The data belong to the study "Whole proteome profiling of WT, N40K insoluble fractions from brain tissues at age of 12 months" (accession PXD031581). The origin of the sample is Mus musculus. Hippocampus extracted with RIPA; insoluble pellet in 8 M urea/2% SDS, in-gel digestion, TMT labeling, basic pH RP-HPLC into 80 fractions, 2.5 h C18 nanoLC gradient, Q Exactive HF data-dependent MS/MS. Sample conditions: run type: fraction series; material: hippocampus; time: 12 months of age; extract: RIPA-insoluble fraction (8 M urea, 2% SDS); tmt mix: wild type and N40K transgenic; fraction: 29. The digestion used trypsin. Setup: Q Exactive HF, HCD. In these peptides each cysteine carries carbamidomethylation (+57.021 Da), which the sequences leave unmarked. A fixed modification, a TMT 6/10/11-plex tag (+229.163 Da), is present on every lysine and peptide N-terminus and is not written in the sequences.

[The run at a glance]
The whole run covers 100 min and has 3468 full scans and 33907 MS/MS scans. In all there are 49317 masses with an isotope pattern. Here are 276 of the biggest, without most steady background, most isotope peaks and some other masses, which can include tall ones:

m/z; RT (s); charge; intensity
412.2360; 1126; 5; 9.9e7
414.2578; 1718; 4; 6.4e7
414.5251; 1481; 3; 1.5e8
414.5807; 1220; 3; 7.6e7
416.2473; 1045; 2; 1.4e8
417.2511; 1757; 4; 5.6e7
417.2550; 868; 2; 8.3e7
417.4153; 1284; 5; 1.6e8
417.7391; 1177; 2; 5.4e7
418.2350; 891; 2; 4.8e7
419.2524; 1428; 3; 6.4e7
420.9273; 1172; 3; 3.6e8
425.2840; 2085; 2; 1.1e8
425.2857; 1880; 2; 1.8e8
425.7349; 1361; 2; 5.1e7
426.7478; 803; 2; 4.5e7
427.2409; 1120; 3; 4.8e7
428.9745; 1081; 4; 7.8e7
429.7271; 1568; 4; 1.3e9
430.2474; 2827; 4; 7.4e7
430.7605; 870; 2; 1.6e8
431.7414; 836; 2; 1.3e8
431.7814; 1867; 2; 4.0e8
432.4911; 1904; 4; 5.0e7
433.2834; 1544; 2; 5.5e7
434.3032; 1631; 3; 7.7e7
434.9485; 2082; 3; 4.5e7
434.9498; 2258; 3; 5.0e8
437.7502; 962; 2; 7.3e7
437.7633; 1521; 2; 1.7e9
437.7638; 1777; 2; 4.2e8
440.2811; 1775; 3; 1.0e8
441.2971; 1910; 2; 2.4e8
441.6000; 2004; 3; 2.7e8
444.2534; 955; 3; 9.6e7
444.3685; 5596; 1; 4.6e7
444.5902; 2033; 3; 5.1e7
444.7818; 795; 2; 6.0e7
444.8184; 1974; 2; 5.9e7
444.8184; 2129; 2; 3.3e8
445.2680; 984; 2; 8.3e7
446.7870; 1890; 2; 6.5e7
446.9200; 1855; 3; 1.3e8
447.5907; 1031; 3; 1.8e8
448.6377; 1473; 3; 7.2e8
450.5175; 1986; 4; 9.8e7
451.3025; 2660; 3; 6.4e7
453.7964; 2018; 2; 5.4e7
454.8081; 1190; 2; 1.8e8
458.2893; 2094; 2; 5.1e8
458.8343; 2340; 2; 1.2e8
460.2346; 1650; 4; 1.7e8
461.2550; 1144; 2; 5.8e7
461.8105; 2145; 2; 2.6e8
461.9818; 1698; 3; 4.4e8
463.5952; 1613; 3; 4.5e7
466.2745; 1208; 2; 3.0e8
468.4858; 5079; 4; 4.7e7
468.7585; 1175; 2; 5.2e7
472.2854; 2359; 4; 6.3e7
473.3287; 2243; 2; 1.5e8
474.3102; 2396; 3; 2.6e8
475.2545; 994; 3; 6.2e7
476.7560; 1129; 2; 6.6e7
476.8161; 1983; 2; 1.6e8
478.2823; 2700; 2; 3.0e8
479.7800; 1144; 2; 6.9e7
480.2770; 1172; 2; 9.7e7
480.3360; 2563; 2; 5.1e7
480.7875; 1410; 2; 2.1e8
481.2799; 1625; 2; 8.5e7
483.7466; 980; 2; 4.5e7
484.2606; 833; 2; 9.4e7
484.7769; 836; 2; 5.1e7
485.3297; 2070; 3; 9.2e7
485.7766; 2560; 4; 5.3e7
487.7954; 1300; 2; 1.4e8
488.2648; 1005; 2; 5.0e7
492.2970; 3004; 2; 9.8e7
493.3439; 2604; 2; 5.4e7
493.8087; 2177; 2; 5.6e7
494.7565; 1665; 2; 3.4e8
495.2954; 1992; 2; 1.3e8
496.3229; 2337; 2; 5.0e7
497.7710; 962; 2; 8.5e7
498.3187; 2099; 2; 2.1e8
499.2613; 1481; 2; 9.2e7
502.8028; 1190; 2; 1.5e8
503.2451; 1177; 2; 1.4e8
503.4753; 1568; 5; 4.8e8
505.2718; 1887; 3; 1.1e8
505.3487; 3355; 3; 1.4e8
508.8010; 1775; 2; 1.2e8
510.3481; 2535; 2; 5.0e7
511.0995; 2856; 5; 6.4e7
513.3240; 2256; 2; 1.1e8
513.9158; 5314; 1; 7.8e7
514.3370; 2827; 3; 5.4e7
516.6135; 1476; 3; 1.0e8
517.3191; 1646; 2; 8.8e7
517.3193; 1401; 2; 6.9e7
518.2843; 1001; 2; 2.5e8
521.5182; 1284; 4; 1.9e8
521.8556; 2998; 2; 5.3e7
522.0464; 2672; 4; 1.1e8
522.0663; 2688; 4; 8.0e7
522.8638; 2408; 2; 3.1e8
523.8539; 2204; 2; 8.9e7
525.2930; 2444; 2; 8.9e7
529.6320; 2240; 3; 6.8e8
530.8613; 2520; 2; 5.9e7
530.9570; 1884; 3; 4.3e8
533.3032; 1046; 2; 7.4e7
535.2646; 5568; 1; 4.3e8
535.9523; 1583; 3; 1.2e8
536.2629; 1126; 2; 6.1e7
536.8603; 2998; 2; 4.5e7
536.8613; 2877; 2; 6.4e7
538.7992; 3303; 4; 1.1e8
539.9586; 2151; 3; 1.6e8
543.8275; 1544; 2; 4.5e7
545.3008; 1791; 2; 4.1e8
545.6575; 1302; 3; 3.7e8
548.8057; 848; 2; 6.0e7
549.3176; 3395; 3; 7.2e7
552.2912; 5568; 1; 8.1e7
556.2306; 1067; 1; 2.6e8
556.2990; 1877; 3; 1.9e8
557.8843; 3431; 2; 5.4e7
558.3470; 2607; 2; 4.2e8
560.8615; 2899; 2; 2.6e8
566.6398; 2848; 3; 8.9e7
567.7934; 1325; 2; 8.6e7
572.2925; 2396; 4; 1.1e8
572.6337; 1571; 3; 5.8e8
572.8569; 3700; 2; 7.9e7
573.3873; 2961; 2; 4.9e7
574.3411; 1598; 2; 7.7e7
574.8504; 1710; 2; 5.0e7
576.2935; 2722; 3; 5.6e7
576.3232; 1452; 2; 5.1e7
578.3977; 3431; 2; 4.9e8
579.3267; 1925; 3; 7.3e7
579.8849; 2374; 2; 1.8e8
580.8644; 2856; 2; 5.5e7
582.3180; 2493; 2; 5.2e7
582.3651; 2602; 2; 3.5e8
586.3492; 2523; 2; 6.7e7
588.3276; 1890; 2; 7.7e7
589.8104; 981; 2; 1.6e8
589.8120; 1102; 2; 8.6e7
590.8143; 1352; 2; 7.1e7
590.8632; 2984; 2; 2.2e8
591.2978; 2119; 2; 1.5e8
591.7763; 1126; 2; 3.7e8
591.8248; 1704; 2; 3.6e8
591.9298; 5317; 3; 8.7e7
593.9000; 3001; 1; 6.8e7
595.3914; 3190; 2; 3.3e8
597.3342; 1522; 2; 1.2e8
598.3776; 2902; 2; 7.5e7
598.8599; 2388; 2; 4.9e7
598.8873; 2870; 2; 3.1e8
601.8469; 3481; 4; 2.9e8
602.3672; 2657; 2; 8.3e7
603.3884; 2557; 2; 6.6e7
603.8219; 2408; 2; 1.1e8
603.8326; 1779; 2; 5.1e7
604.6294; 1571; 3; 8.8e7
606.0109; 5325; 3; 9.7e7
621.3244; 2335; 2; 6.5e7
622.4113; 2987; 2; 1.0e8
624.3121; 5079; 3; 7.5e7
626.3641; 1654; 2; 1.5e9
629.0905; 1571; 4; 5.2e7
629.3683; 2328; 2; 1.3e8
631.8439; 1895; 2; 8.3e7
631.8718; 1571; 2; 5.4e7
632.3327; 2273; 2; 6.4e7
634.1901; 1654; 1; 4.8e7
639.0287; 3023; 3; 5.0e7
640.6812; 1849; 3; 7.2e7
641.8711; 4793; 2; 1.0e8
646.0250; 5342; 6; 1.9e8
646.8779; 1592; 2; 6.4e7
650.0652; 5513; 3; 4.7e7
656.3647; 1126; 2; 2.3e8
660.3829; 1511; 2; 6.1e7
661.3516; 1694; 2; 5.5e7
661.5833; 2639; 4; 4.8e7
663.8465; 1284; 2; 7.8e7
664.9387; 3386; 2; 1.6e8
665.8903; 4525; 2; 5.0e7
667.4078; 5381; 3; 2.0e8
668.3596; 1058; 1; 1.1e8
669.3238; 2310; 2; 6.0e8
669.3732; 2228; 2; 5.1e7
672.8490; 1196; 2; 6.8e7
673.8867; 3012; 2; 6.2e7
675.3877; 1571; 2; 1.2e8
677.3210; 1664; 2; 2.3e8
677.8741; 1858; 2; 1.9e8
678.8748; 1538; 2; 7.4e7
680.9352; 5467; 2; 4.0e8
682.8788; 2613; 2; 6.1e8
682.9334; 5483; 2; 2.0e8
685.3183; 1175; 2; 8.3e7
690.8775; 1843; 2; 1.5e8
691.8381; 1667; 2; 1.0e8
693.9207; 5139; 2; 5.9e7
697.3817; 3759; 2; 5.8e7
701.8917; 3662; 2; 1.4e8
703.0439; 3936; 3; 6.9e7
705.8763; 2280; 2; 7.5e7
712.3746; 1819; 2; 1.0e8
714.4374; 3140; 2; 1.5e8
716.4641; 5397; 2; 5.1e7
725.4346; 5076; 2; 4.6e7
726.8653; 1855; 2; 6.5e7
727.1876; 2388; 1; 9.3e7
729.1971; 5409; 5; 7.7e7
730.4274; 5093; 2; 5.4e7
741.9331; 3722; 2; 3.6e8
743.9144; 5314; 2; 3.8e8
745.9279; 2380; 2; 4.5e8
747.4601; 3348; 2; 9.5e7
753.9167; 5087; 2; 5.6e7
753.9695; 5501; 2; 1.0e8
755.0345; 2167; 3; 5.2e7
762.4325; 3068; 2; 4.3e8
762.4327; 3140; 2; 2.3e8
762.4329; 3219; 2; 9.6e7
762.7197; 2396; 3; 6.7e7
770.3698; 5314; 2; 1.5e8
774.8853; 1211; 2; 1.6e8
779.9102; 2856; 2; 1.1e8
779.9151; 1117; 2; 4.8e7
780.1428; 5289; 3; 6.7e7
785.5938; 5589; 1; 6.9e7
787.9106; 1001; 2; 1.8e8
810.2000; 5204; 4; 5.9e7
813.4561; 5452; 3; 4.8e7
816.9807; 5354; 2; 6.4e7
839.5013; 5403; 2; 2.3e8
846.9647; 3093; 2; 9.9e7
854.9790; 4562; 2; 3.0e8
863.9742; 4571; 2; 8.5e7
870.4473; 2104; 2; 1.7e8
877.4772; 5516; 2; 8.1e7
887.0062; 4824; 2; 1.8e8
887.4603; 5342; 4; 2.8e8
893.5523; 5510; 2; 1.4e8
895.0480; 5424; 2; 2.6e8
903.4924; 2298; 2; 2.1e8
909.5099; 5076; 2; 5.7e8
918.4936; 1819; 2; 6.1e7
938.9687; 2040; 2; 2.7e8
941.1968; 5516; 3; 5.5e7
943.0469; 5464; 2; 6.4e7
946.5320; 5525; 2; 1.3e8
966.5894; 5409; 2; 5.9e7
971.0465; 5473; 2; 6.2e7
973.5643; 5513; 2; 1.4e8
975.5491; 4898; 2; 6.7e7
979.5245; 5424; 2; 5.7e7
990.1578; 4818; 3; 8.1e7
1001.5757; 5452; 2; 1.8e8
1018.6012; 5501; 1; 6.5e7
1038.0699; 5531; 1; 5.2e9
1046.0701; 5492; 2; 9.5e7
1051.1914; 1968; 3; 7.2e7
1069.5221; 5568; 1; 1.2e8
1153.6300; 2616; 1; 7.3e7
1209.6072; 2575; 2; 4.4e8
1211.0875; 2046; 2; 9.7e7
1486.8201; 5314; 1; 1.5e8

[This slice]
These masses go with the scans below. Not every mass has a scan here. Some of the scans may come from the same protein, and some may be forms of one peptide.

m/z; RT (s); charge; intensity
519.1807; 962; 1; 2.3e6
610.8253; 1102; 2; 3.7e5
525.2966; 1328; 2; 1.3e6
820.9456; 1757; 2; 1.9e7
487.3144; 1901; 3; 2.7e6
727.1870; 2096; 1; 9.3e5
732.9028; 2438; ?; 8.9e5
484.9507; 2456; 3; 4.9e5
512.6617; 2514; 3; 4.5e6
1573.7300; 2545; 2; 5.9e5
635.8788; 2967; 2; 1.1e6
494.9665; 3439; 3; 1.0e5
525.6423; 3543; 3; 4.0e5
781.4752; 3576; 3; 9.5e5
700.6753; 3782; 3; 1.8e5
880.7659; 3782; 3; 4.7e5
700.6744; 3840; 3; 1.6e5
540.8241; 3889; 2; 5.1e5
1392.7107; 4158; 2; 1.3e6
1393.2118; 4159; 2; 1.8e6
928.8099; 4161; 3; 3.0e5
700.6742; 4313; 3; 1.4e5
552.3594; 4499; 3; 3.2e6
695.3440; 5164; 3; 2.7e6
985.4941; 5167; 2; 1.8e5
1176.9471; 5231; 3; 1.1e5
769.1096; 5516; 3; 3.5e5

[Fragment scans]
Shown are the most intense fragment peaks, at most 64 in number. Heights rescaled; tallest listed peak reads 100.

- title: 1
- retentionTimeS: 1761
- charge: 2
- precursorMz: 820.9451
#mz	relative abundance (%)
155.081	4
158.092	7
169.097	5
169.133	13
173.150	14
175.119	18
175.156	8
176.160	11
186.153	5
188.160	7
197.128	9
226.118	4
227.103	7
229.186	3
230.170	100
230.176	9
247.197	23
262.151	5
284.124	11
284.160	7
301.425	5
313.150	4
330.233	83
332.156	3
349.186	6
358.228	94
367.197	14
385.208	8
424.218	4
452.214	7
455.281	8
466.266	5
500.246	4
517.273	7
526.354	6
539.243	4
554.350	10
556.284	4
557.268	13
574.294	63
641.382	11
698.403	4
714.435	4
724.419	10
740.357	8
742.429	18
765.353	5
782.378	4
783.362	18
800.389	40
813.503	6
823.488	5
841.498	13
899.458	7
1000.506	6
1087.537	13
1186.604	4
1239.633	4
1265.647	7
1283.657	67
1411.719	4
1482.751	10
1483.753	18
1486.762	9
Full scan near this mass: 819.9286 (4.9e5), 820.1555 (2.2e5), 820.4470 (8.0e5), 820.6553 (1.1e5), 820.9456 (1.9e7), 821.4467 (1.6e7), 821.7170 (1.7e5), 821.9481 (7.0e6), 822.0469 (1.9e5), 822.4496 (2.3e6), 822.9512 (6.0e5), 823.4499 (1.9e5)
Peptide candidates:
1. QPVSTVPEGPASSR (high)
Source protein: Apical junction component 1 homolog (Ajm1, A2AJA9)
Labelled peaks:
- 155.081: int. GP
- 158.092: y1-NH3
- 169.097: int. PA
- 169.133: int. PV-CO
- 175.119: y1
- 197.128: int. PV
- 226.118: int. GPA
- 227.103: int. PE
- 230.170: intact tag
- 262.151: y2
- 284.124: int. PEG
- 284.160: int. PVS
- 313.150: int. GPAS
- 330.233: a1
- 332.156: y3-NH3
- 349.186: y3
- 358.228: b1
- 385.208: int. PVST
- 452.214: int. PEGPA
- 455.281: b2
- 500.246: y5-NH3
- 517.273: y5
- 526.354: a3
- 539.243: int. PEGPAS
- 554.350: b3
- 556.284: y6-H2O
- 557.268: y6-NH3
- 574.294: y6
- 641.382: b4
- 714.435: a5
- 724.419: b5-H2O
- 742.429: b5
- 782.378: y8-H2O
- 783.362: y8-NH3
- 800.389: y8
- 813.503: a6
- 823.488: b6-H2O
- 841.498: b6
- 899.458: y9
- 1000.506: y10
- 1087.537: y11
- 1186.604: y12
- 1265.647: y13-H2O
- 1283.657: y13

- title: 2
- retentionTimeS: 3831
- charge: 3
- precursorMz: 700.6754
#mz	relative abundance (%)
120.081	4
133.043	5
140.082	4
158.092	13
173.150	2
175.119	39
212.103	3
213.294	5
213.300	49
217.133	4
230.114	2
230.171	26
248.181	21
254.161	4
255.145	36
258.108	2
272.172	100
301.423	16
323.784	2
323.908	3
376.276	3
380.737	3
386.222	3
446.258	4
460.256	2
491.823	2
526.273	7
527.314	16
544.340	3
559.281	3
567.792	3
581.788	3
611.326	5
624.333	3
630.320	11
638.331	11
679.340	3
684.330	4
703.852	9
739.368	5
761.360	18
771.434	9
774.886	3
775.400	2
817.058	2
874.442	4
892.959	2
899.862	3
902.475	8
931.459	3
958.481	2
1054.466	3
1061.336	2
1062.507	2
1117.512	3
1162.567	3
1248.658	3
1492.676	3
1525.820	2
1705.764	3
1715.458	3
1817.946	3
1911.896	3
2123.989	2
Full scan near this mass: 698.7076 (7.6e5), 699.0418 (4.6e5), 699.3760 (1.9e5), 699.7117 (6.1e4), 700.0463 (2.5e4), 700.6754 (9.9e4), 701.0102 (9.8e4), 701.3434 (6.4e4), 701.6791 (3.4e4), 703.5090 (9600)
Peptide candidates:
1. TGRPFMCM[Oxidation]IMAASEPR (high)
Source protein: Apical junction component 1 homolog (Ajm1, A2AJA9)
Labelled peaks:
- 120.081: imm F
- 133.043: imm C(cam)
- 158.092: y1-NH3
- 175.119: y1
- 212.103: int. AAS-H2O
- 230.114: int. AAS
- 230.171: intact tag
- 254.161: y2-H2O
- 255.145: y2-NH3
- 272.172: y2
- 386.222: b5-NH3++
- 460.256: b6++
- 527.314: b3-NH3
- 544.340: b3
- 559.281: y5
- 630.320: y6
- 679.340: p-CH4SO+++
- 761.360: y7
- 771.434: b5-NH3
- 874.442: y8
- 902.475: b6-NH3
- 1062.507: b7-NH3
- 1117.512: y10-CH4SO
- 1162.567: b8-CH4SO
- 1492.676: y13-CH4SO

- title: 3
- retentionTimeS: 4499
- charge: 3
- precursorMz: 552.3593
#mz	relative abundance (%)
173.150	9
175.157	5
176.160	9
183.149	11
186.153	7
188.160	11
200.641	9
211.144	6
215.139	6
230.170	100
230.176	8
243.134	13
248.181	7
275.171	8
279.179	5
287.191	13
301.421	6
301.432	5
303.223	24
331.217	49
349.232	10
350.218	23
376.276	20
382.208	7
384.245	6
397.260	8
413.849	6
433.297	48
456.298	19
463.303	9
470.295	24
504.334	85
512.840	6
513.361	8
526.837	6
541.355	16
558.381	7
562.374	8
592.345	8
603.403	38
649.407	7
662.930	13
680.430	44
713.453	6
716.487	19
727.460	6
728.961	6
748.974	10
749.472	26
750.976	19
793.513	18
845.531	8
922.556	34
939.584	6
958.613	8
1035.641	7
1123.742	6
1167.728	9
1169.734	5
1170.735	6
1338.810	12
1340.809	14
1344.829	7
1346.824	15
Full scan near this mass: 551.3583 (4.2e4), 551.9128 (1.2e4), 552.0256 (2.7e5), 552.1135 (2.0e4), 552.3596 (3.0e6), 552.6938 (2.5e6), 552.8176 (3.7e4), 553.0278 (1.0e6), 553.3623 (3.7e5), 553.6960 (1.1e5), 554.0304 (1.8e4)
Peptide candidates:
1. TPIRLELVAGK (high)
Source protein: CDGSH iron-sulfur domain-containing protein 3, mitochondrial (Cisd3, B1AR13)
Labelled peaks:
- 183.149: int. PI-CO
- 211.144: int. PI
- 215.139: int. LE-CO
- 230.170: intact tag
- 243.134: int. LE
- 303.223: a1
- 331.217: b1
- 349.232: b4++
- 376.276: y1
- 397.260: b5-NH3++
- 433.297: y2
- 470.295: b6++
- 504.334: y3
- 513.361: a3
- 526.837: b7++
- 541.355: b3
- 603.403: y4
- 662.930: y10++
- 680.430: b4-NH3
- 716.487: y5
- 793.513: b5-NH3
- 845.531: y6
- 922.556: b6-NH3
- 939.584: b6
- 958.613: y7
- 1035.641: b7-NH3

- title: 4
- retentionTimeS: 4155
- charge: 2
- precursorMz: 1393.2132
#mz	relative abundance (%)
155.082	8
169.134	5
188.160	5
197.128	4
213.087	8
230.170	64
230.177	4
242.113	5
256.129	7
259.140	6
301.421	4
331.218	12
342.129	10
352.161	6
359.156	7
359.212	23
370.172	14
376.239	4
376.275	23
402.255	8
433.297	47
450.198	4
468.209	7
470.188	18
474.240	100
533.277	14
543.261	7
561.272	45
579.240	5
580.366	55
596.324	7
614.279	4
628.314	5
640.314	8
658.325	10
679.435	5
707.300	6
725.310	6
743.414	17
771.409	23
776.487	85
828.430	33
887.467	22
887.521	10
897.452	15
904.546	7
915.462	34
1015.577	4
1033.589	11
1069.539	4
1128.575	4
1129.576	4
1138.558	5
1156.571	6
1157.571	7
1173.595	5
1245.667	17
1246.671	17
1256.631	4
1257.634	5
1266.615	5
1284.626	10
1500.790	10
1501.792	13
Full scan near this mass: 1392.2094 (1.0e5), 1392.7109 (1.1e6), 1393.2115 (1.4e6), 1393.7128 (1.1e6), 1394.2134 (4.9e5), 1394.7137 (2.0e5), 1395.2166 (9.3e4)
Peptide candidates:
1. EDSPLGSPGSQPGTPDEQPVFGK selected as M+1 (high)
Source protein: Ermin (Ermn, Q5EBJ4)
Labelled peaks:
- 155.082: int. PG
- 169.134: int. PV-CO
- 197.128: int. PV
- 213.087: int. PD
- 230.170: intact tag
- 242.113: int. GSP
- 256.129: int. PGT
- 331.218: a1
- 342.129: int. PDE
- 359.212: b1
- 370.172: int. PGSQ
- 376.275: y1
- 433.297: y2
- 468.209: int. PGTPD
- 470.188: int. PDEQ
- 474.240: b2
- 533.277: a3
- 543.261: b3-H2O
- 561.272: b3
- 580.366: y3
- 640.314: b4-H2O
- 658.325: b4
- 679.435: y4
- 743.414: a5
- 771.409: b5
- 776.487: y5
- 828.430: b6
- 887.467: a7
- 887.521: y6-NH3
- 897.452: b7-H2O
- 904.546: y6
- 915.462: b7
- 1015.577: y7-H2O
- 1033.589: y7
- 1069.539: b9
- 1128.575: a10
- 1129.576: a10 isotope
- 1138.558: b10-H2O
- 1156.571: b10
- 1157.571: b10 isotope
- 1245.667: y9
- 1246.671: y9 isotope
- 1256.631: a11
- 1257.634: a11 isotope
- 1266.615: b11-H2O
- 1284.626: b11
- 1500.790: y12
- 1501.792: y12 isotope

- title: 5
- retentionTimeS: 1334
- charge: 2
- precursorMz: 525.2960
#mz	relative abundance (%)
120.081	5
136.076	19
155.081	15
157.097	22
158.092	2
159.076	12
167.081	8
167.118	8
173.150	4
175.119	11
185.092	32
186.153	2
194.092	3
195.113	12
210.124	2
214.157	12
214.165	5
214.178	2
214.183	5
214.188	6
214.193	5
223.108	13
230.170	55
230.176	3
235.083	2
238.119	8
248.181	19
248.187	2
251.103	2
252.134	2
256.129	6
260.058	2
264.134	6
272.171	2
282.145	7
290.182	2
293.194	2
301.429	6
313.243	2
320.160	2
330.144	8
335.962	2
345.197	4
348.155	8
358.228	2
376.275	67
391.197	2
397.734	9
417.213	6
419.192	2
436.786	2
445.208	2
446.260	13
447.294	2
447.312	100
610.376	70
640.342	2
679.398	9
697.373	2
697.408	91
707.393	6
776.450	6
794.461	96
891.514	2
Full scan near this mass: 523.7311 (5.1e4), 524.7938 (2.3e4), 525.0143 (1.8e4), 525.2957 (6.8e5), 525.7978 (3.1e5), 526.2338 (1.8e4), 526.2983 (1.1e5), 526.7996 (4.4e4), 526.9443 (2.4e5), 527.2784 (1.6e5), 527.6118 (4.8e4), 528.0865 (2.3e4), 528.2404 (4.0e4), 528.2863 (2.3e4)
Peptide candidates: unknown

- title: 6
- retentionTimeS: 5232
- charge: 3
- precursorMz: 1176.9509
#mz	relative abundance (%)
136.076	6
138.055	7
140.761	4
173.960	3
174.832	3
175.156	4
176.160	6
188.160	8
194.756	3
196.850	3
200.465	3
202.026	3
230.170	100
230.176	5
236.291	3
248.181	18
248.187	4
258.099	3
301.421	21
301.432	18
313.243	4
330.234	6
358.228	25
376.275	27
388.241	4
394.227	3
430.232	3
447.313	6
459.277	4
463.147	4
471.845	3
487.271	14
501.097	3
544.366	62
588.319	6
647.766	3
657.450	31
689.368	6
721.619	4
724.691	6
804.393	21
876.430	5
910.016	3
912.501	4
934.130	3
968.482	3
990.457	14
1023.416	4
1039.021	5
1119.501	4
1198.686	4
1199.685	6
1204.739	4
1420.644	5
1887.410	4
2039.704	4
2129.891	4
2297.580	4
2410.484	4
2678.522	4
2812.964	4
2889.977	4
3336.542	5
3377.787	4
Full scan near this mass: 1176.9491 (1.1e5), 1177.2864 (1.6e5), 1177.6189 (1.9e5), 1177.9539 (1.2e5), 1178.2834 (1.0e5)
Peptide candidates:
1. QETTDADETQAYYKVEPSLEDLPAK (high)
Source protein: Ermin (Ermn, Q5EBJ4)
Labelled peaks:
- 136.076: imm Y
- 230.170: intact tag
- 330.234: a1
- 358.228: b1
- 376.275: y1
- 447.313: y2
- 459.277: a2
- 487.271: b2
- 544.366: y3
- 588.319: b3
- 657.450: y4
- 689.368: b4
- 804.393: b5
- 990.457: b7
- 1119.501: b8
- 1198.686: y9
- 1199.685: y9 isotope

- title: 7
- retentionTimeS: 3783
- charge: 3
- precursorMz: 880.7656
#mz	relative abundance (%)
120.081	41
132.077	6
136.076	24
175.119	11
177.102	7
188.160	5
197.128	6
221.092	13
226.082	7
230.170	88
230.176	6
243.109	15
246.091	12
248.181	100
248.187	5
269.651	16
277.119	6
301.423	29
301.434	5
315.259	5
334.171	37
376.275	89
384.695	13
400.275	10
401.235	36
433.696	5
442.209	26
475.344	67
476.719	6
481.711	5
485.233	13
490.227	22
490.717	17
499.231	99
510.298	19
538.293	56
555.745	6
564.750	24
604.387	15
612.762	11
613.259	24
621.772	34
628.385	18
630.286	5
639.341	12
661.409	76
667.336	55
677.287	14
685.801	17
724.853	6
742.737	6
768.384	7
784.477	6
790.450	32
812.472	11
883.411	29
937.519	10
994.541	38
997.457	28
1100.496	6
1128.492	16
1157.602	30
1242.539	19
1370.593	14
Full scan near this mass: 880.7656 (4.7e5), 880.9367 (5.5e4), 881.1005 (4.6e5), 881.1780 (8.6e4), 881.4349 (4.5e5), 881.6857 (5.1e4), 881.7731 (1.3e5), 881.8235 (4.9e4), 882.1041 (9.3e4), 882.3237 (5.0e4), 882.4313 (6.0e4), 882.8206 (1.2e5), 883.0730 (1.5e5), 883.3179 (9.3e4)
Peptide candidates:
1. GNHETDNMNQIYGFEGEVK (high)
Source protein: Serine/threonine-protein phosphatase 5 (Ppp5c, Q60676)
Labelled peaks:
- 120.081: imm F
- 136.076: imm Y
- 221.092: int. YG
- 230.170: intact tag
- 243.109: int. NQ
- 246.091: int. NM
- 269.651: b3++
- 277.119: int. FE
- 334.171: b4++
- 376.275: y1
- 384.695: b5++
- 401.235: b2
- 433.696: b6-NH3++
- 442.209: b6++
- 475.344: y2
- 490.227: b7-H2O++
- 490.717: b7-NH3++
- 499.231: b7++
- 510.298: a3
- 538.293: b3
- 555.745: b8-H2O++
- 564.750: b8++
- 604.387: y3
- 612.762: b9-H2O++
- 613.259: b9-NH3++
- 621.772: b9++
- 639.341: a4
- 661.409: y4
- 667.336: b4
- 677.287: b10-NH3++
- 685.801: b10++
- 768.384: b5
- 790.450: y5
- 883.411: b6
- 937.519: y6
- 994.541: y7
- 997.457: b7
- 1100.496: a8
- 1128.492: b8
- 1157.602: y8
- 1242.539: b9
- 1370.593: b10

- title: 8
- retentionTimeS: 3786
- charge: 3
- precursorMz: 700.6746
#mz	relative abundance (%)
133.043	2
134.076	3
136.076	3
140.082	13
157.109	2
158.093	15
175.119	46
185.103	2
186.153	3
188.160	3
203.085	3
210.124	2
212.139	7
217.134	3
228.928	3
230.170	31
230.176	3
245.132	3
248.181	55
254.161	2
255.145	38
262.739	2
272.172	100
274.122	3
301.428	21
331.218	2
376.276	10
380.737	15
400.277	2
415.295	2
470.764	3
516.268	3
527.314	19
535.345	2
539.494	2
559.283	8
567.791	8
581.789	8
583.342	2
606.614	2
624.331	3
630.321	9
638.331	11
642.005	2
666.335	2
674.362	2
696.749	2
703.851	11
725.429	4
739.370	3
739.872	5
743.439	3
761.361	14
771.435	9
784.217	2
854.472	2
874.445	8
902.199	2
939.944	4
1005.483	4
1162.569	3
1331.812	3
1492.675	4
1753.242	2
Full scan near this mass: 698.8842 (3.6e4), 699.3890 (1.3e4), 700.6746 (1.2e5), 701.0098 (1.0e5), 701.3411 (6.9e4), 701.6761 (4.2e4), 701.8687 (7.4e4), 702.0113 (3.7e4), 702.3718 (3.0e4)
The same precursor as scan 2. A modification may sit on another residue here, which would move the fragments between the two sites. Shared peaks include that scan's y1, y2, y5, y6, y7 and y8.
Peptide candidates:
1. TGRPFM[Oxidation]CMIMAASEPR (fairly high)
2. TGRPFMCM[Oxidation]IMAASEPR (very low)
Source protein: Apical junction component 1 homolog (Ajm1, A2AJA9)
Labelled peaks under the best match:
- 133.043: imm C(cam)
- 157.109: y1-H2O
- 158.093: y1-NH3
- 175.119: y1
- 203.085: int. MA
- 230.170: intact tag
- 245.132: int. MI
- 254.161: y2-H2O
- 255.145: y2-NH3
- 272.172: y2
- 274.122: int. MAA
- 331.218: b1
- 527.314: b3-NH3
- 559.283: y5
- 630.321: y6
- 761.361: y7
- 771.435: b5-NH3
- 874.445: y8
- 1005.483: y9
- 1162.569: b8-CH4SO
- 1492.675: y13-CH4SO

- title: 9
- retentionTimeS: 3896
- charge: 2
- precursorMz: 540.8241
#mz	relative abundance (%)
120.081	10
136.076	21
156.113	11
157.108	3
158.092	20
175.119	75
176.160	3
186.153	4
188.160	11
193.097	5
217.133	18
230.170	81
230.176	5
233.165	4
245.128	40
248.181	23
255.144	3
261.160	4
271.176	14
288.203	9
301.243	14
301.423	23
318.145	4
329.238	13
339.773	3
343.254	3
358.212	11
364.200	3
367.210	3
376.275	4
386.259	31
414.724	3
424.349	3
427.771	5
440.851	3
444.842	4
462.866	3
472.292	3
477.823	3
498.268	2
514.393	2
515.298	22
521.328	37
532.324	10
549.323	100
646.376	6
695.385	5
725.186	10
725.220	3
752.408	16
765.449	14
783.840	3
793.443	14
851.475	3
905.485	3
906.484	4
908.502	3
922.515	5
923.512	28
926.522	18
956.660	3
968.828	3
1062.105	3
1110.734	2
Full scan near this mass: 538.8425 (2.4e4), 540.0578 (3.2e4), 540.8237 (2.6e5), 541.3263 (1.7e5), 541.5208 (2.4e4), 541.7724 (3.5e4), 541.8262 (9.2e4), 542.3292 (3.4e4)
Peptide candidates:
1. VGYPFLR (high)
Source protein: Integrin alpha-1 (Itga1, Q3V3R4)
Labelled peaks:
- 120.081: imm F
- 136.076: imm Y
- 157.108: y1-H2O
- 158.092: y1-NH3
- 175.119: y1
- 217.133: int. PF-CO
- 230.170: intact tag
- 233.165: int. FL-CO
- 245.128: int. PF
- 261.160: int. FL
- 271.176: y2-NH3
- 288.203: y2
- 301.243: a1
- 318.145: int. GYP
- 329.238: b1
- 358.212: int. PFL
- 386.259: b2
- 515.298: y4-NH3
- 521.328: a3
- 532.324: y4
- 549.323: b3
- 646.376: b4
- 695.385: y5
- 752.408: y6
- 765.449: a5
- 793.443: b5

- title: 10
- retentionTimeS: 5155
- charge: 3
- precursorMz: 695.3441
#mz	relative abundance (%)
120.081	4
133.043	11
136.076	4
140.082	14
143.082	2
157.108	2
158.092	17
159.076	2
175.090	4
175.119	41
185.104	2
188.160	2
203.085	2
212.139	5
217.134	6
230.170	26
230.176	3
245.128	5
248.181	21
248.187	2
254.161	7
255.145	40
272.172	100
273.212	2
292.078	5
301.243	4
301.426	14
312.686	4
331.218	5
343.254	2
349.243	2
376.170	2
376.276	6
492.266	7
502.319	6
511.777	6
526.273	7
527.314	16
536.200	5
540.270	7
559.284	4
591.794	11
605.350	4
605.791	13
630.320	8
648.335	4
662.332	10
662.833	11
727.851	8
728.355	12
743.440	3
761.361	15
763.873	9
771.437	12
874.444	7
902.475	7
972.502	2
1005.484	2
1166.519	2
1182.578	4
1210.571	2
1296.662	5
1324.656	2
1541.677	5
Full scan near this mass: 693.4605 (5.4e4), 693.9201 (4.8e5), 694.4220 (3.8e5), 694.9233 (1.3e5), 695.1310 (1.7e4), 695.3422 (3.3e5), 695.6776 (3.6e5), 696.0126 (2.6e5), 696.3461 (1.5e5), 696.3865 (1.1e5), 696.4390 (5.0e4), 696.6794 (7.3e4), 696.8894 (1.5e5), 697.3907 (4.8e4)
Compared with scan 8, this peptide measures about 15.99 Da lighter. Recurring here: that scan's b1, y1, y2, y5, y6, y7, y8 and y9.
Peptide candidates:
1. TGRPFMCMIMAASEPR (high)
Source protein: Apical junction component 1 homolog (Ajm1, A2AJA9)
Labelled peaks:
- 120.081: imm F
- 133.043: imm C(cam)
- 143.082: int. AA
- 157.108: y1-H2O
- 158.092: y1-NH3
- 159.076: int. AS
- 175.090: int. MA-CO
- 175.119: y1
- 203.085: int. MA
- 217.134: int. PF-CO
- 230.170: intact tag
- 245.128: int. PF
- 254.161: y2-H2O
- 255.145: y2-NH3
- 272.172: y2
- 292.078: int. MC
- 312.686: b4-NH3++
- 331.218: b1
- 376.170: int. PFM
- 527.314: b3-NH3
- 536.200: int. PFMC
- 540.270: b7++
- 559.284: y5
- 605.791: b8++
- 630.320: y6
- 662.332: b9++
- 662.833: b9++ isotope
- 727.851: b10++
- 728.355: b10++ isotope
- 761.361: y7
- 771.437: b5-NH3
- 874.444: y8
- 902.475: b6-NH3
- 1005.484: y9
- 1182.578: a8
- 1210.571: b8

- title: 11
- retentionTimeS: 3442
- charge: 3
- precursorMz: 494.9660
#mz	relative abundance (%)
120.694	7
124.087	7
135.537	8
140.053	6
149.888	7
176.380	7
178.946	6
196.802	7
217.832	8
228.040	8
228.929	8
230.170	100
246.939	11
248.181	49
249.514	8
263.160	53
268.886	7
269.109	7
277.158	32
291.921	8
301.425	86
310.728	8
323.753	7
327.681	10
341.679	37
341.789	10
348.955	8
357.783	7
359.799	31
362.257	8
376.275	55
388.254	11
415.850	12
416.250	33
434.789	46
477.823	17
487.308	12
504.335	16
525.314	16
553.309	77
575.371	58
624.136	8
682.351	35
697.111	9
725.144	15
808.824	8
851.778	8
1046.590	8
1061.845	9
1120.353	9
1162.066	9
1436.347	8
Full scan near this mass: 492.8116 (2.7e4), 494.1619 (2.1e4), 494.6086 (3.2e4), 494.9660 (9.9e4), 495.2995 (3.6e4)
Peptide candidates:
1. WHELLAQK (high)
Source protein: Acid ceramidase (Asah1, Q9WV54)
Labelled peaks:
- 230.170: intact tag
- 277.158: b2++
- 341.679: b3++
- 376.275: y1
- 388.254: a1
- 416.250: b1
- 487.308: y2-NH3
- 504.335: y2
- 525.314: a2
- 553.309: b2
- 575.371: y3
- 682.351: b3

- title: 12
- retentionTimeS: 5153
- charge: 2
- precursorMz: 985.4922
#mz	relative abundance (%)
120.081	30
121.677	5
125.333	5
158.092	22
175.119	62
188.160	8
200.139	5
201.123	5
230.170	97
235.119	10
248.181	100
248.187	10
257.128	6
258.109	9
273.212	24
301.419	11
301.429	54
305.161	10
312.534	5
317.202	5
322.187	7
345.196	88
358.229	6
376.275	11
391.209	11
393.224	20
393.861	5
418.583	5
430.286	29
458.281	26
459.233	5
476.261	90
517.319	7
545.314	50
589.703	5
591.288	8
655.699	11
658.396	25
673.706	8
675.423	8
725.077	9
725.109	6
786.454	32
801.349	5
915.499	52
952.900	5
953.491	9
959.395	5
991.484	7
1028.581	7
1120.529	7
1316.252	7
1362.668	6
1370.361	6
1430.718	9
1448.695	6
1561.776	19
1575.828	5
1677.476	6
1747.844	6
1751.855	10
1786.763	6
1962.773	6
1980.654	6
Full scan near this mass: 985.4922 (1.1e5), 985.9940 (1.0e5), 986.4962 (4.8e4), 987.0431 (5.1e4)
Peptide candidates:
1. DLSLQEISAEDM[Oxidation]AFR (high)
Source protein: Ermin (Ermn, Q5EBJ4)
Labelled peaks:
- 120.081: imm F
- 158.092: y1-NH3
- 175.119: y1
- 201.123: int. LS
- 230.170: intact tag
- 258.109: int. QE
- 305.161: y2-NH3
- 317.202: a1
- 322.187: y2
- 345.196: b1
- 393.224: y3
- 430.286: a2
- 458.281: b2
- 476.261: y4-CH4SO
- 517.319: a3
- 545.314: b3
- 591.288: y5-CH4SO
- 658.396: b4
- 786.454: b5
- 915.499: b6
- 953.491: p-CH4SO++
- 991.484: y9-CH4SO
- 1028.581: b7
- 1120.529: y10-CH4SO
- 1430.718: b11
- 1448.695: y13-CH4SO
- 1561.776: y14-CH4SO

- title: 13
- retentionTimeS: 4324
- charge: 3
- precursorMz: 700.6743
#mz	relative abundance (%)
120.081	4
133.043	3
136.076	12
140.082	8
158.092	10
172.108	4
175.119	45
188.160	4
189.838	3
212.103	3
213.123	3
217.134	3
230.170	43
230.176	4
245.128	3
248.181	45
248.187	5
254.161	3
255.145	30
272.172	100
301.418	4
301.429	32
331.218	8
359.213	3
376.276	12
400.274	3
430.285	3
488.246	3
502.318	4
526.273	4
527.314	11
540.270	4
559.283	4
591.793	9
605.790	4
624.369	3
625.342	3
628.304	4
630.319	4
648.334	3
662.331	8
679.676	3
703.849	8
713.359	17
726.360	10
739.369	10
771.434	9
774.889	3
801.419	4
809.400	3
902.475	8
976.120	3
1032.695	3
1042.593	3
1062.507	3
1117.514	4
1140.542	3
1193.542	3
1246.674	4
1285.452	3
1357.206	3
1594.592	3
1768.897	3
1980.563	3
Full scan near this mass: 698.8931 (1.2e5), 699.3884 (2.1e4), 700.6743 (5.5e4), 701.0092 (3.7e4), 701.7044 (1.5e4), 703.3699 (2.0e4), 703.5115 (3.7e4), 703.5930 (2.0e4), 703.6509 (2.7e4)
Same precursor as scan 8, but 9 min later. A modification may sit on another residue here, which would move the fragments between the two sites. Recurring here: that scan's b1, y1, y2, y5 and y6.
Peptide candidates:
1. TGRPFMCMIM[Oxidation]AASEPR (high)
Source protein: Apical junction component 1 homolog (Ajm1, A2AJA9)
Labelled peaks:
- 120.081: imm F
- 133.043: imm C(cam)
- 158.092: y1-NH3
- 175.119: y1
- 217.134: int. PF-CO
- 230.170: intact tag
- 245.128: int. PF
- 254.161: y2-H2O
- 255.145: y2-NH3
- 272.172: y2
- 331.218: b1
- 488.246: y4
- 527.314: b3-NH3
- 540.270: b7++
- 559.283: y5
- 605.790: b8++
- 624.369: b4-NH3
- 630.319: y6
- 662.331: b9++
- 713.359: y7-CH4SO
- 771.434: b5-NH3
- 902.475: b6-NH3
- 1062.507: b7-NH3
- 1117.514: y10-CH4SO
- 1193.542: b8-NH3

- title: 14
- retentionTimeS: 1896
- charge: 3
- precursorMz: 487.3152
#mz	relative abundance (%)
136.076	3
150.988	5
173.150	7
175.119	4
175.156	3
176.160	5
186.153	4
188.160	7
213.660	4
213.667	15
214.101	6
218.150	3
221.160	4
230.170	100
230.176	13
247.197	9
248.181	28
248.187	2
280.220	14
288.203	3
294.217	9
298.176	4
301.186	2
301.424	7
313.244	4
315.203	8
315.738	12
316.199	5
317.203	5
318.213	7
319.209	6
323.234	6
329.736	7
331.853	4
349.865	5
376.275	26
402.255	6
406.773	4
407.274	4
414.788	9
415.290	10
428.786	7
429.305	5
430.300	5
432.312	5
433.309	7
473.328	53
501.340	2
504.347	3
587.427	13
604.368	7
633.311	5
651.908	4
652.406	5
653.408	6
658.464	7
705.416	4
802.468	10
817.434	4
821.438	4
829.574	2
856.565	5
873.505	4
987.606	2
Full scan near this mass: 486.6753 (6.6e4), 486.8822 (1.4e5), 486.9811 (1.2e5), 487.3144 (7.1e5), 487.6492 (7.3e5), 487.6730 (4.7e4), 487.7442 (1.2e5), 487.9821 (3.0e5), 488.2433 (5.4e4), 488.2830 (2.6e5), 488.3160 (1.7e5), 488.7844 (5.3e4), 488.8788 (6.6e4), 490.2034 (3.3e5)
Peptide candidates:
1. KAPTMPK (high)
Source protein: Pleiotropic regulator 1 (Plrg1, Q922V4)
Labelled peaks:
- 230.170: intact tag
- 294.217: b1++
- 329.736: b2++
- 376.275: y1
- 428.786: b4++
- 473.328: y2
- 587.427: b1
- 604.368: y3
- 658.464: b2
- 705.416: y4
- 802.468: y5
- 856.565: b4
- 873.505: y6
- 987.606: b5

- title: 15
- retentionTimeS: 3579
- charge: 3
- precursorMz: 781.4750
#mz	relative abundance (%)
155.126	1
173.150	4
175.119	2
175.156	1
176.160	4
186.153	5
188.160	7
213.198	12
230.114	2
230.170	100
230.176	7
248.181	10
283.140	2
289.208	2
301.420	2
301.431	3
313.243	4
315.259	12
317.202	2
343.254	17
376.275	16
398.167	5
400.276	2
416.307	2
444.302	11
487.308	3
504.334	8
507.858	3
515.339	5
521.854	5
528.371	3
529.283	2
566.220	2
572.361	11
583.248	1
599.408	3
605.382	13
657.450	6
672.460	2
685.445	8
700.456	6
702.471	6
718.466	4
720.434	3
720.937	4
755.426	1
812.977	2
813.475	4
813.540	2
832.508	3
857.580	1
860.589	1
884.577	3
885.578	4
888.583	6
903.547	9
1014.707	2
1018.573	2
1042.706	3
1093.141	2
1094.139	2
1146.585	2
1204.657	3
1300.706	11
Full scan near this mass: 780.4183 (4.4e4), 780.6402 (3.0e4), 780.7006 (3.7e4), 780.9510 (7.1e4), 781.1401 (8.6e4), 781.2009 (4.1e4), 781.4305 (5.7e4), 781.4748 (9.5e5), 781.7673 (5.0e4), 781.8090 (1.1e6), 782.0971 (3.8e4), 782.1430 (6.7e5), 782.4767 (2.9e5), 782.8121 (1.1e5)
Peptide candidates:
1. LTAGLKPGQDANLTQK (high)
Source protein: Trafficking protein particle complex subunit 11 (Trappc11, B2RXC1)
Labelled peaks:
- 230.114: int. TAG
- 230.170: intact tag
- 283.140: int. PGQ
- 315.259: a1
- 343.254: b1
- 376.275: y1
- 398.167: int. PGQD
- 416.307: a2
- 444.302: b2
- 487.308: y2-NH3
- 504.334: y2
- 515.339: b3
- 521.854: b6++
- 528.371: int. GLK
- 572.361: b4
- 583.248: int. PGQDAN
- 599.408: int. AGLK
- 605.382: y3
- 657.450: a5
- 685.445: b5
- 700.456: y4-H2O
- 718.466: y4
- 720.434: b10++
- 720.937: b10++ isotope
- 812.977: b12++
- 832.508: y5
- 903.547: y6
- 1014.707: a6
- 1018.573: y7
- 1042.706: b6
- 1300.706: y10

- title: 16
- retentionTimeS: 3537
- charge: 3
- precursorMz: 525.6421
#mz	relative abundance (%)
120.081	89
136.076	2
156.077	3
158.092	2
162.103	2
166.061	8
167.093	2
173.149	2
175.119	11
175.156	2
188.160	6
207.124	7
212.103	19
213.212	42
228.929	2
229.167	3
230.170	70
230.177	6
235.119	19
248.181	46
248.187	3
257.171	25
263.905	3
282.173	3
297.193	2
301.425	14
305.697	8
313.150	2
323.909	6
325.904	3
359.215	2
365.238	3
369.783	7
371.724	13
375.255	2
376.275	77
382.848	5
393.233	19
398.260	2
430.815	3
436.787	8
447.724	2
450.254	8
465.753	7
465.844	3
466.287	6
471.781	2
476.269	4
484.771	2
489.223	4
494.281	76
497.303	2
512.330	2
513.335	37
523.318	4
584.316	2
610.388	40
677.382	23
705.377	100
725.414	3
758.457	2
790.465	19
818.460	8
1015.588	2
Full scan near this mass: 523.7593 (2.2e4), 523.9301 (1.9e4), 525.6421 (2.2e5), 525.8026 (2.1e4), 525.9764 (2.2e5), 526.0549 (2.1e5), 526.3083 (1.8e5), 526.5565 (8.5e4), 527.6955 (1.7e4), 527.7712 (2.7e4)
Peptide candidates:
1. YTPNIFPHK (high)
Source protein: Inorganic pyrophosphatase 2, mitochondrial (Ppa2, Q91VM9)
Labelled peaks:
- 120.081: imm F
- 136.076: imm Y
- 207.124: int. PH-CO
- 212.103: int. PN
- 230.170: intact tag
- 235.119: int. PH
- 257.171: y2++
- 305.697: y3++
- 313.150: int. TPN
- 365.238: a1
- 376.275: y1
- 393.233: b1
- 466.287: a2
- 476.269: b2-H2O
- 494.281: b2
- 513.335: y2
- 610.388: y3
- 677.382: a4
- 705.377: b4
- 790.465: a5
- 818.460: b5

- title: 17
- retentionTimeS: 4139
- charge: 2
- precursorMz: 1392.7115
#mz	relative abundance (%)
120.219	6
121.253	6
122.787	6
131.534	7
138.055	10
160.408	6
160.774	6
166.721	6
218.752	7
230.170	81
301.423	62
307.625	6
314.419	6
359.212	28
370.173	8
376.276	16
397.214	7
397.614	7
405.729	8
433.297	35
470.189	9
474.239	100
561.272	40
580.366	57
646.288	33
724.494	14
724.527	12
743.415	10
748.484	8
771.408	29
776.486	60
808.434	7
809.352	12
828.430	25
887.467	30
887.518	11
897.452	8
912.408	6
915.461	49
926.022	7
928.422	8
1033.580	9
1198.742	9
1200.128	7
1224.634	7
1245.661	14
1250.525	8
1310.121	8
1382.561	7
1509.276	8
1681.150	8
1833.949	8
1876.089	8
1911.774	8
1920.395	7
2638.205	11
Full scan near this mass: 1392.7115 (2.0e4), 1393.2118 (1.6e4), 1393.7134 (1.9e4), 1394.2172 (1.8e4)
Peptide candidates:
1. EDSPLGSPGSQPGTPDEQPVFGK (high)
Source protein: Ermin (Ermn, Q5EBJ4)
Labelled peaks:
- 230.170: intact tag
- 359.212: b1
- 370.173: int. PGSQ
- 376.276: y1
- 433.297: y2
- 470.189: int. PDEQ
- 474.239: b2
- 561.272: b3
- 580.366: y3
- 743.415: a5
- 771.408: b5
- 776.486: y5
- 828.430: b6
- 887.467: a7
- 887.518: y6-NH3
- 897.452: b7-H2O
- 915.461: b7
- 1033.580: y7
- 1245.661: y9

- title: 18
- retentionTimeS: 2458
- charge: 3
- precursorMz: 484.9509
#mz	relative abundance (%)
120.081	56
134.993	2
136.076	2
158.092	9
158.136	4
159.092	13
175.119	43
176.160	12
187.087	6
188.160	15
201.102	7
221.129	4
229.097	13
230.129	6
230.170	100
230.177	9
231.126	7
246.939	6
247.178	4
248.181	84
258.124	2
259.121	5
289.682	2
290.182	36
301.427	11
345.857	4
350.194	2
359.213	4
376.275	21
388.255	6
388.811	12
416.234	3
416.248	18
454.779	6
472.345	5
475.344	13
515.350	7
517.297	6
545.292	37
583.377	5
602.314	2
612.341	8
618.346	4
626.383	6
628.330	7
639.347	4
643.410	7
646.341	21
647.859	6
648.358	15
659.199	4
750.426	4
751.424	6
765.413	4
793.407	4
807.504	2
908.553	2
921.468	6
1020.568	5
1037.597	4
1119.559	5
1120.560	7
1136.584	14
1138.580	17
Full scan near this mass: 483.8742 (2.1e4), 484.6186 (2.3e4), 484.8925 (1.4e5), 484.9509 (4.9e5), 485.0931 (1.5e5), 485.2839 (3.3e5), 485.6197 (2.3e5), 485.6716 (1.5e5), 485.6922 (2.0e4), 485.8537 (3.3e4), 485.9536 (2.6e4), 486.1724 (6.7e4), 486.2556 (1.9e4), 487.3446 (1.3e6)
Peptide candidates:
1. WETFQKR (high)
Source protein: Centromere protein V (Cenpv, Q9CXS4)
Labelled peaks:
- 120.081: imm F
- 158.092: y1-NH3
- 159.092: imm W
- 175.119: y1
- 230.170: intact tag
- 388.255: a1
- 416.248: b1
- 454.779: y5++
- 515.350: y2-NH3
- 517.297: a2
- 545.292: b2
- 618.346: a3
- 628.330: b3-H2O
- 643.410: y3-NH3
- 646.341: b3
- 765.413: a4
- 793.407: b4
- 807.504: y4
- 908.553: y5
- 921.468: b5
- 1020.568: y6-NH3
- 1037.597: y6

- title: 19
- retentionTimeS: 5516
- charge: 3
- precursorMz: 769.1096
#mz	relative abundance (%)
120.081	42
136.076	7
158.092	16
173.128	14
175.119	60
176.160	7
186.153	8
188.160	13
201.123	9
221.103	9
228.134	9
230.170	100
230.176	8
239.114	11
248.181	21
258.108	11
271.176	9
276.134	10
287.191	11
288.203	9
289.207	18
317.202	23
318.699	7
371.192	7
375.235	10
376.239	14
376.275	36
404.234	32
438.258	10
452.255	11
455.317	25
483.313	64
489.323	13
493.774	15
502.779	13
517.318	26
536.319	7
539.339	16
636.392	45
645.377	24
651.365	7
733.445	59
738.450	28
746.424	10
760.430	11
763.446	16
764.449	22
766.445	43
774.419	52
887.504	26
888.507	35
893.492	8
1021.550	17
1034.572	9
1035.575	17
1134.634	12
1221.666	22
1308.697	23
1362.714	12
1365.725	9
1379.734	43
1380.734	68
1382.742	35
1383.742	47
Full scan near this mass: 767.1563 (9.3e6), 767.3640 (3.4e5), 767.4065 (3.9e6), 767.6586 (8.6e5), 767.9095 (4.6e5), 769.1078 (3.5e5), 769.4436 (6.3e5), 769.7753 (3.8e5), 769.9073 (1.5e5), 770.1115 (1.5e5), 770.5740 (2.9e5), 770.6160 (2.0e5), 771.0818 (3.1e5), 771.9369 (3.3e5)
Peptide candidates:
1. GPVPWHTINLDLPPYK (high)
Source protein: Acid ceramidase (Asah1, Q9WV54)
Labelled peaks:
- 136.076: imm Y
- 230.170: intact tag
- 287.191: b1
- 318.699: y3++
- 376.275: y1
- 452.255: b6++
- 455.317: a3
- 483.313: b3
- 493.774: b7-H2O++
- 502.779: b7++
- 539.339: y2
- 636.392: y3
- 733.445: y4
- 738.450: a5
- 766.445: b5
Probable co-eluting peptide: SSIQELFQSIR, 2+, precursor 768.93. Ions: y1 175.119, y2 288.203, y3 375.235, b2 404.234, b3 517.318, b4 645.377, y6 763.446, b5 774.419, b6 887.504, b7 1034.572

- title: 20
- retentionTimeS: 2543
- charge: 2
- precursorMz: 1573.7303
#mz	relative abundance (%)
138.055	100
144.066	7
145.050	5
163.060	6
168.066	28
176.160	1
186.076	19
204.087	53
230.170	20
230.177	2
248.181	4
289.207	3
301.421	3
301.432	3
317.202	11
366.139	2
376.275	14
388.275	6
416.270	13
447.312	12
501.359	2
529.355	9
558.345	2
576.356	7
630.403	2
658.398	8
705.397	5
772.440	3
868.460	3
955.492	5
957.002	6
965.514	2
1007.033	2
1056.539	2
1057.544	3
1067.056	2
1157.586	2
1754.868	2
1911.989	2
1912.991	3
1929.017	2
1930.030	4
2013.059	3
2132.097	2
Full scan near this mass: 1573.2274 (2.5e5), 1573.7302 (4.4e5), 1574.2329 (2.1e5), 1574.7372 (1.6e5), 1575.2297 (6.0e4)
Peptide candidates:
1. SVLEN[Glycan:HexNAc2Hex5]TTSYEEAK selected as M+1 (fairly high)
Source protein: Acid ceramidase (Asah1, Q9WV54)
Labelled peaks:
- 138.055: ox HexNAc fragment
- 144.066: ox HexNAc fragment
- 168.066: ox HexNAc-2H2O
- 186.076: ox HexNAc-H2O
- 204.087: ox HexNAc
- 230.170: intact tag
- 289.207: a1
- 317.202: b1
- 366.139: ox HexHexNAc
- 376.275: y1
- 388.275: a2
- 416.270: b2
- 447.312: y2
- 501.359: a3
- 529.355: b3
- 558.345: y3-H2O
- 576.356: y3
- 630.403: a4
- 658.398: b4
- 705.397: y4
- 772.440: b5
- 868.460: y5
- 955.492: y6
- 1056.539: y7
- 1057.544: y7 isotope
- 1157.586: y8
- 1929.017: Y0
- 1930.030: Y0 isotope
- 2132.097: Y1

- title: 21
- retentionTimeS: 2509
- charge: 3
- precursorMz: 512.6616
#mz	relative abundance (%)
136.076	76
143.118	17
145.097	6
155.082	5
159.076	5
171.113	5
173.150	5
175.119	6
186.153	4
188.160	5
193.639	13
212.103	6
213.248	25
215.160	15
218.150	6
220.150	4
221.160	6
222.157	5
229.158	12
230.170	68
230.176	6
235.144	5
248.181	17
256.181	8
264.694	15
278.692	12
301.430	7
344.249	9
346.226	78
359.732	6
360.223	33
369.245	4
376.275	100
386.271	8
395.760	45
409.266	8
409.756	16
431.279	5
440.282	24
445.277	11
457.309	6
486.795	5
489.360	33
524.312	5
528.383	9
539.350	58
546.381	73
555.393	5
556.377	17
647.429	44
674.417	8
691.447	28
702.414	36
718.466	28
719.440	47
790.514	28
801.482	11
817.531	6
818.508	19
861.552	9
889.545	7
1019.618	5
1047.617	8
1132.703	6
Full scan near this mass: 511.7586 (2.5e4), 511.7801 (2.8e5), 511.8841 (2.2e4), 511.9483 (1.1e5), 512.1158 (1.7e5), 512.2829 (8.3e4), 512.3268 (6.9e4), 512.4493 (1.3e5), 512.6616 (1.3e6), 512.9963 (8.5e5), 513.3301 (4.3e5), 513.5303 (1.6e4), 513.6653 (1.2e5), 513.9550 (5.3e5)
Peptide candidates:
1. RAVYVATGLK (high)
Source protein: Calcium uptake protein 3, mitochondrial (Micu3, Q9CTY5)
Labelled peaks:
- 136.076: imm Y
- 143.118: int. AV-CO
- 159.076: int. TG
- 171.113: int. AV
- 193.639: b1++
- 220.150: b2-H2O++
- 229.158: b2++
- 230.170: intact tag
- 278.692: b3++
- 360.223: b4++
- 376.275: y1
- 386.271: b1
- 409.266: y6++
- 409.756: b5++
- 440.282: b2-NH3
- 445.277: b6++
- 457.309: b2
- 486.795: b7-H2O++
- 489.360: y2
- 524.312: b8++
- 528.383: a3
- 539.350: b3-NH3
- 546.381: y3
- 556.377: b3
- 647.429: y4
- 691.447: a4
- 702.414: b4-NH3
- 718.466: y5
- 719.440: b4
- 790.514: a5
- 801.482: b5-NH3
- 817.531: y6
- 818.508: b5
- 861.552: a6
- 889.545: b6
- 1019.618: a8
- 1047.617: b8

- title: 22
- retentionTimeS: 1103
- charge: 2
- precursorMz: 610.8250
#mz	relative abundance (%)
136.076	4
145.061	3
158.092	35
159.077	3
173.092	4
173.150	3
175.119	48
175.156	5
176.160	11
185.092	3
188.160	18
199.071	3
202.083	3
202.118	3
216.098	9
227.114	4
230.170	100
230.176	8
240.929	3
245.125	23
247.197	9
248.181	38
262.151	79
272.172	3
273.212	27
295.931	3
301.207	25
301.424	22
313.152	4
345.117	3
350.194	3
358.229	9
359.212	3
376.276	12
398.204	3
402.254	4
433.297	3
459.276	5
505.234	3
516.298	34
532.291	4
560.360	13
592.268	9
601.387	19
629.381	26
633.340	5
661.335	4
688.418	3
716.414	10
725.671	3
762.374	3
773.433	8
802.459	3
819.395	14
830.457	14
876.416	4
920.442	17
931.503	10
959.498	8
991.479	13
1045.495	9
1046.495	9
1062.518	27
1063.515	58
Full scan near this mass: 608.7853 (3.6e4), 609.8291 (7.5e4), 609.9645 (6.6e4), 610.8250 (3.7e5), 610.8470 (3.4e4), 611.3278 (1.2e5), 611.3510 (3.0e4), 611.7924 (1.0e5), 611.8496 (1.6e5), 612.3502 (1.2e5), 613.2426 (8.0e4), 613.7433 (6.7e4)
Peptide candidates:
1. ATGGLSGGESR (high)
Source protein: Centromere protein V (Cenpv, Q9CXS4)
Labelled peaks:
- 145.061: int. SG
- 158.092: y1-NH3
- 159.077: int. TG
- 175.119: y1
- 202.083: int. SGG
- 216.098: int. TGG
- 230.170: intact tag
- 245.125: y2-NH3
- 262.151: y2
- 273.212: a1
- 301.207: b1
- 402.254: b2
- 459.276: b3
- 505.234: y5
- 516.298: b4
- 592.268: y6
- 601.387: a5
- 629.381: b5
- 688.418: a6
- 716.414: b6
- 762.374: y8
- 773.433: b7
- 802.459: a8
- 819.395: y9
- 830.457: b8
- 920.442: y10
- 931.503: a9
- 959.498: b9

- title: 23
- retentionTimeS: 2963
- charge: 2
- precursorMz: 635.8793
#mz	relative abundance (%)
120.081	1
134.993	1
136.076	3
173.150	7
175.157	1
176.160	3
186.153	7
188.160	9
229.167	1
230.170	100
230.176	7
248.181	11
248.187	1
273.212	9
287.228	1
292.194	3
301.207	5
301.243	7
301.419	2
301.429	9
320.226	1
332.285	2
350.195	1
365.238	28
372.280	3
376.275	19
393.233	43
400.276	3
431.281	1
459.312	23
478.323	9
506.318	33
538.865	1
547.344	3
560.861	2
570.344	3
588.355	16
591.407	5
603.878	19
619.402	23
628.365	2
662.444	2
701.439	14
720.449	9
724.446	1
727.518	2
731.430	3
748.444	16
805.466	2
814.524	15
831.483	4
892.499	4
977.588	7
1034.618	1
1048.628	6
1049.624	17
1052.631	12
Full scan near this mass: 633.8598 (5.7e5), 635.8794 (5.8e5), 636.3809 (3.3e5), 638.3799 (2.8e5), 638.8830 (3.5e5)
Peptide candidates: unidentified

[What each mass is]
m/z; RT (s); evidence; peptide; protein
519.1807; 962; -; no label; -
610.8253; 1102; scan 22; ATGGLSGGESR; Cenpv
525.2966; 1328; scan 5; no label; -
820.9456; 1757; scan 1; QPVSTVPEGPASSR; Ajm1
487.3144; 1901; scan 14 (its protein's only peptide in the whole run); KAPTMPK; Plrg1 (rests on one peptide)
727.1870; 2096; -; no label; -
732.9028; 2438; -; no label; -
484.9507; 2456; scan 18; WETFQKR; Cenpv
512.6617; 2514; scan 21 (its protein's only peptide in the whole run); RAVYVATGLK; Micu3 (rests on one peptide)
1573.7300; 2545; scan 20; SVLEN[Glycan:HexNAc2Hex5]TTSYEEAK selected as M+1; Asah1
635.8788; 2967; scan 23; no label; -
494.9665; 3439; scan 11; WHELLAQK; Asah1
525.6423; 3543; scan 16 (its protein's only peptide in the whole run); YTPNIFPHK; Ppa2 (rests on one peptide)
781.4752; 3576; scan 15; LTAGLKPGQDANLTQK; Trappc11
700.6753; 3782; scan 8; TGRPFM[Oxidation]CMIMAASEPR (site uncertain); Ajm1
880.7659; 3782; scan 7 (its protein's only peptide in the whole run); GNHETDNMNQIYGFEGEVK; Ppp5c (rests on one peptide)
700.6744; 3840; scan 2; TGRPFMCM[Oxidation]IMAASEPR; Ajm1
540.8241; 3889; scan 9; VGYPFLR; Itga1
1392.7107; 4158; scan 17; EDSPLGSPGSQPGTPDEQPVFGK; Ermn
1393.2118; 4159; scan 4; EDSPLGSPGSQPGTPDEQPVFGK selected as M+1; Ermn
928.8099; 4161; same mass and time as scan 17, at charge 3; EDSPLGSPGSQPGTPDEQPVFGK; Ermn
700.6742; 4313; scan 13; TGRPFMCMIM[Oxidation]AASEPR; Ajm1
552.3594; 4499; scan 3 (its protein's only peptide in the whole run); TPIRLELVAGK; Cisd3 (rests on one peptide)
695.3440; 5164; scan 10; TGRPFMCMIMAASEPR; Ajm1
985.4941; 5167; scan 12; DLSLQEISAEDM[Oxidation]AFR; Ermn
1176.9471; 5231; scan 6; QETTDADETQAYYKVEPSLEDLPAK; Ermn
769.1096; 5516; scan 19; GPVPWHTINLDLPPYK; Asah1

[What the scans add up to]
- Scans 1, 2, 8, 10 and 13: 2 peptides of Apical junction component 1 homolog (Ajm1, A2AJA9). These scans cover residues 560-573 and 944-959 of its 974 residues.
- Scans 4, 6, 12 and 17: 3 peptides of Ermin (Ermn, Q5EBJ4). These scans cover residues 31-55, 96-110 and 221-243 of its 281 residues.
- Scans 11, 19 and 20: 3 peptides of Acid ceramidase (Asah1, Q9WV54). These scans cover residues 44-59, 61-68 and 254-266 of its 394 residues.
- Scans 18 and 22: 2 peptides of Centromere protein V (Cenpv, Q9CXS4). These scans cover residues 20-30 and 95-101 of its 252 residues.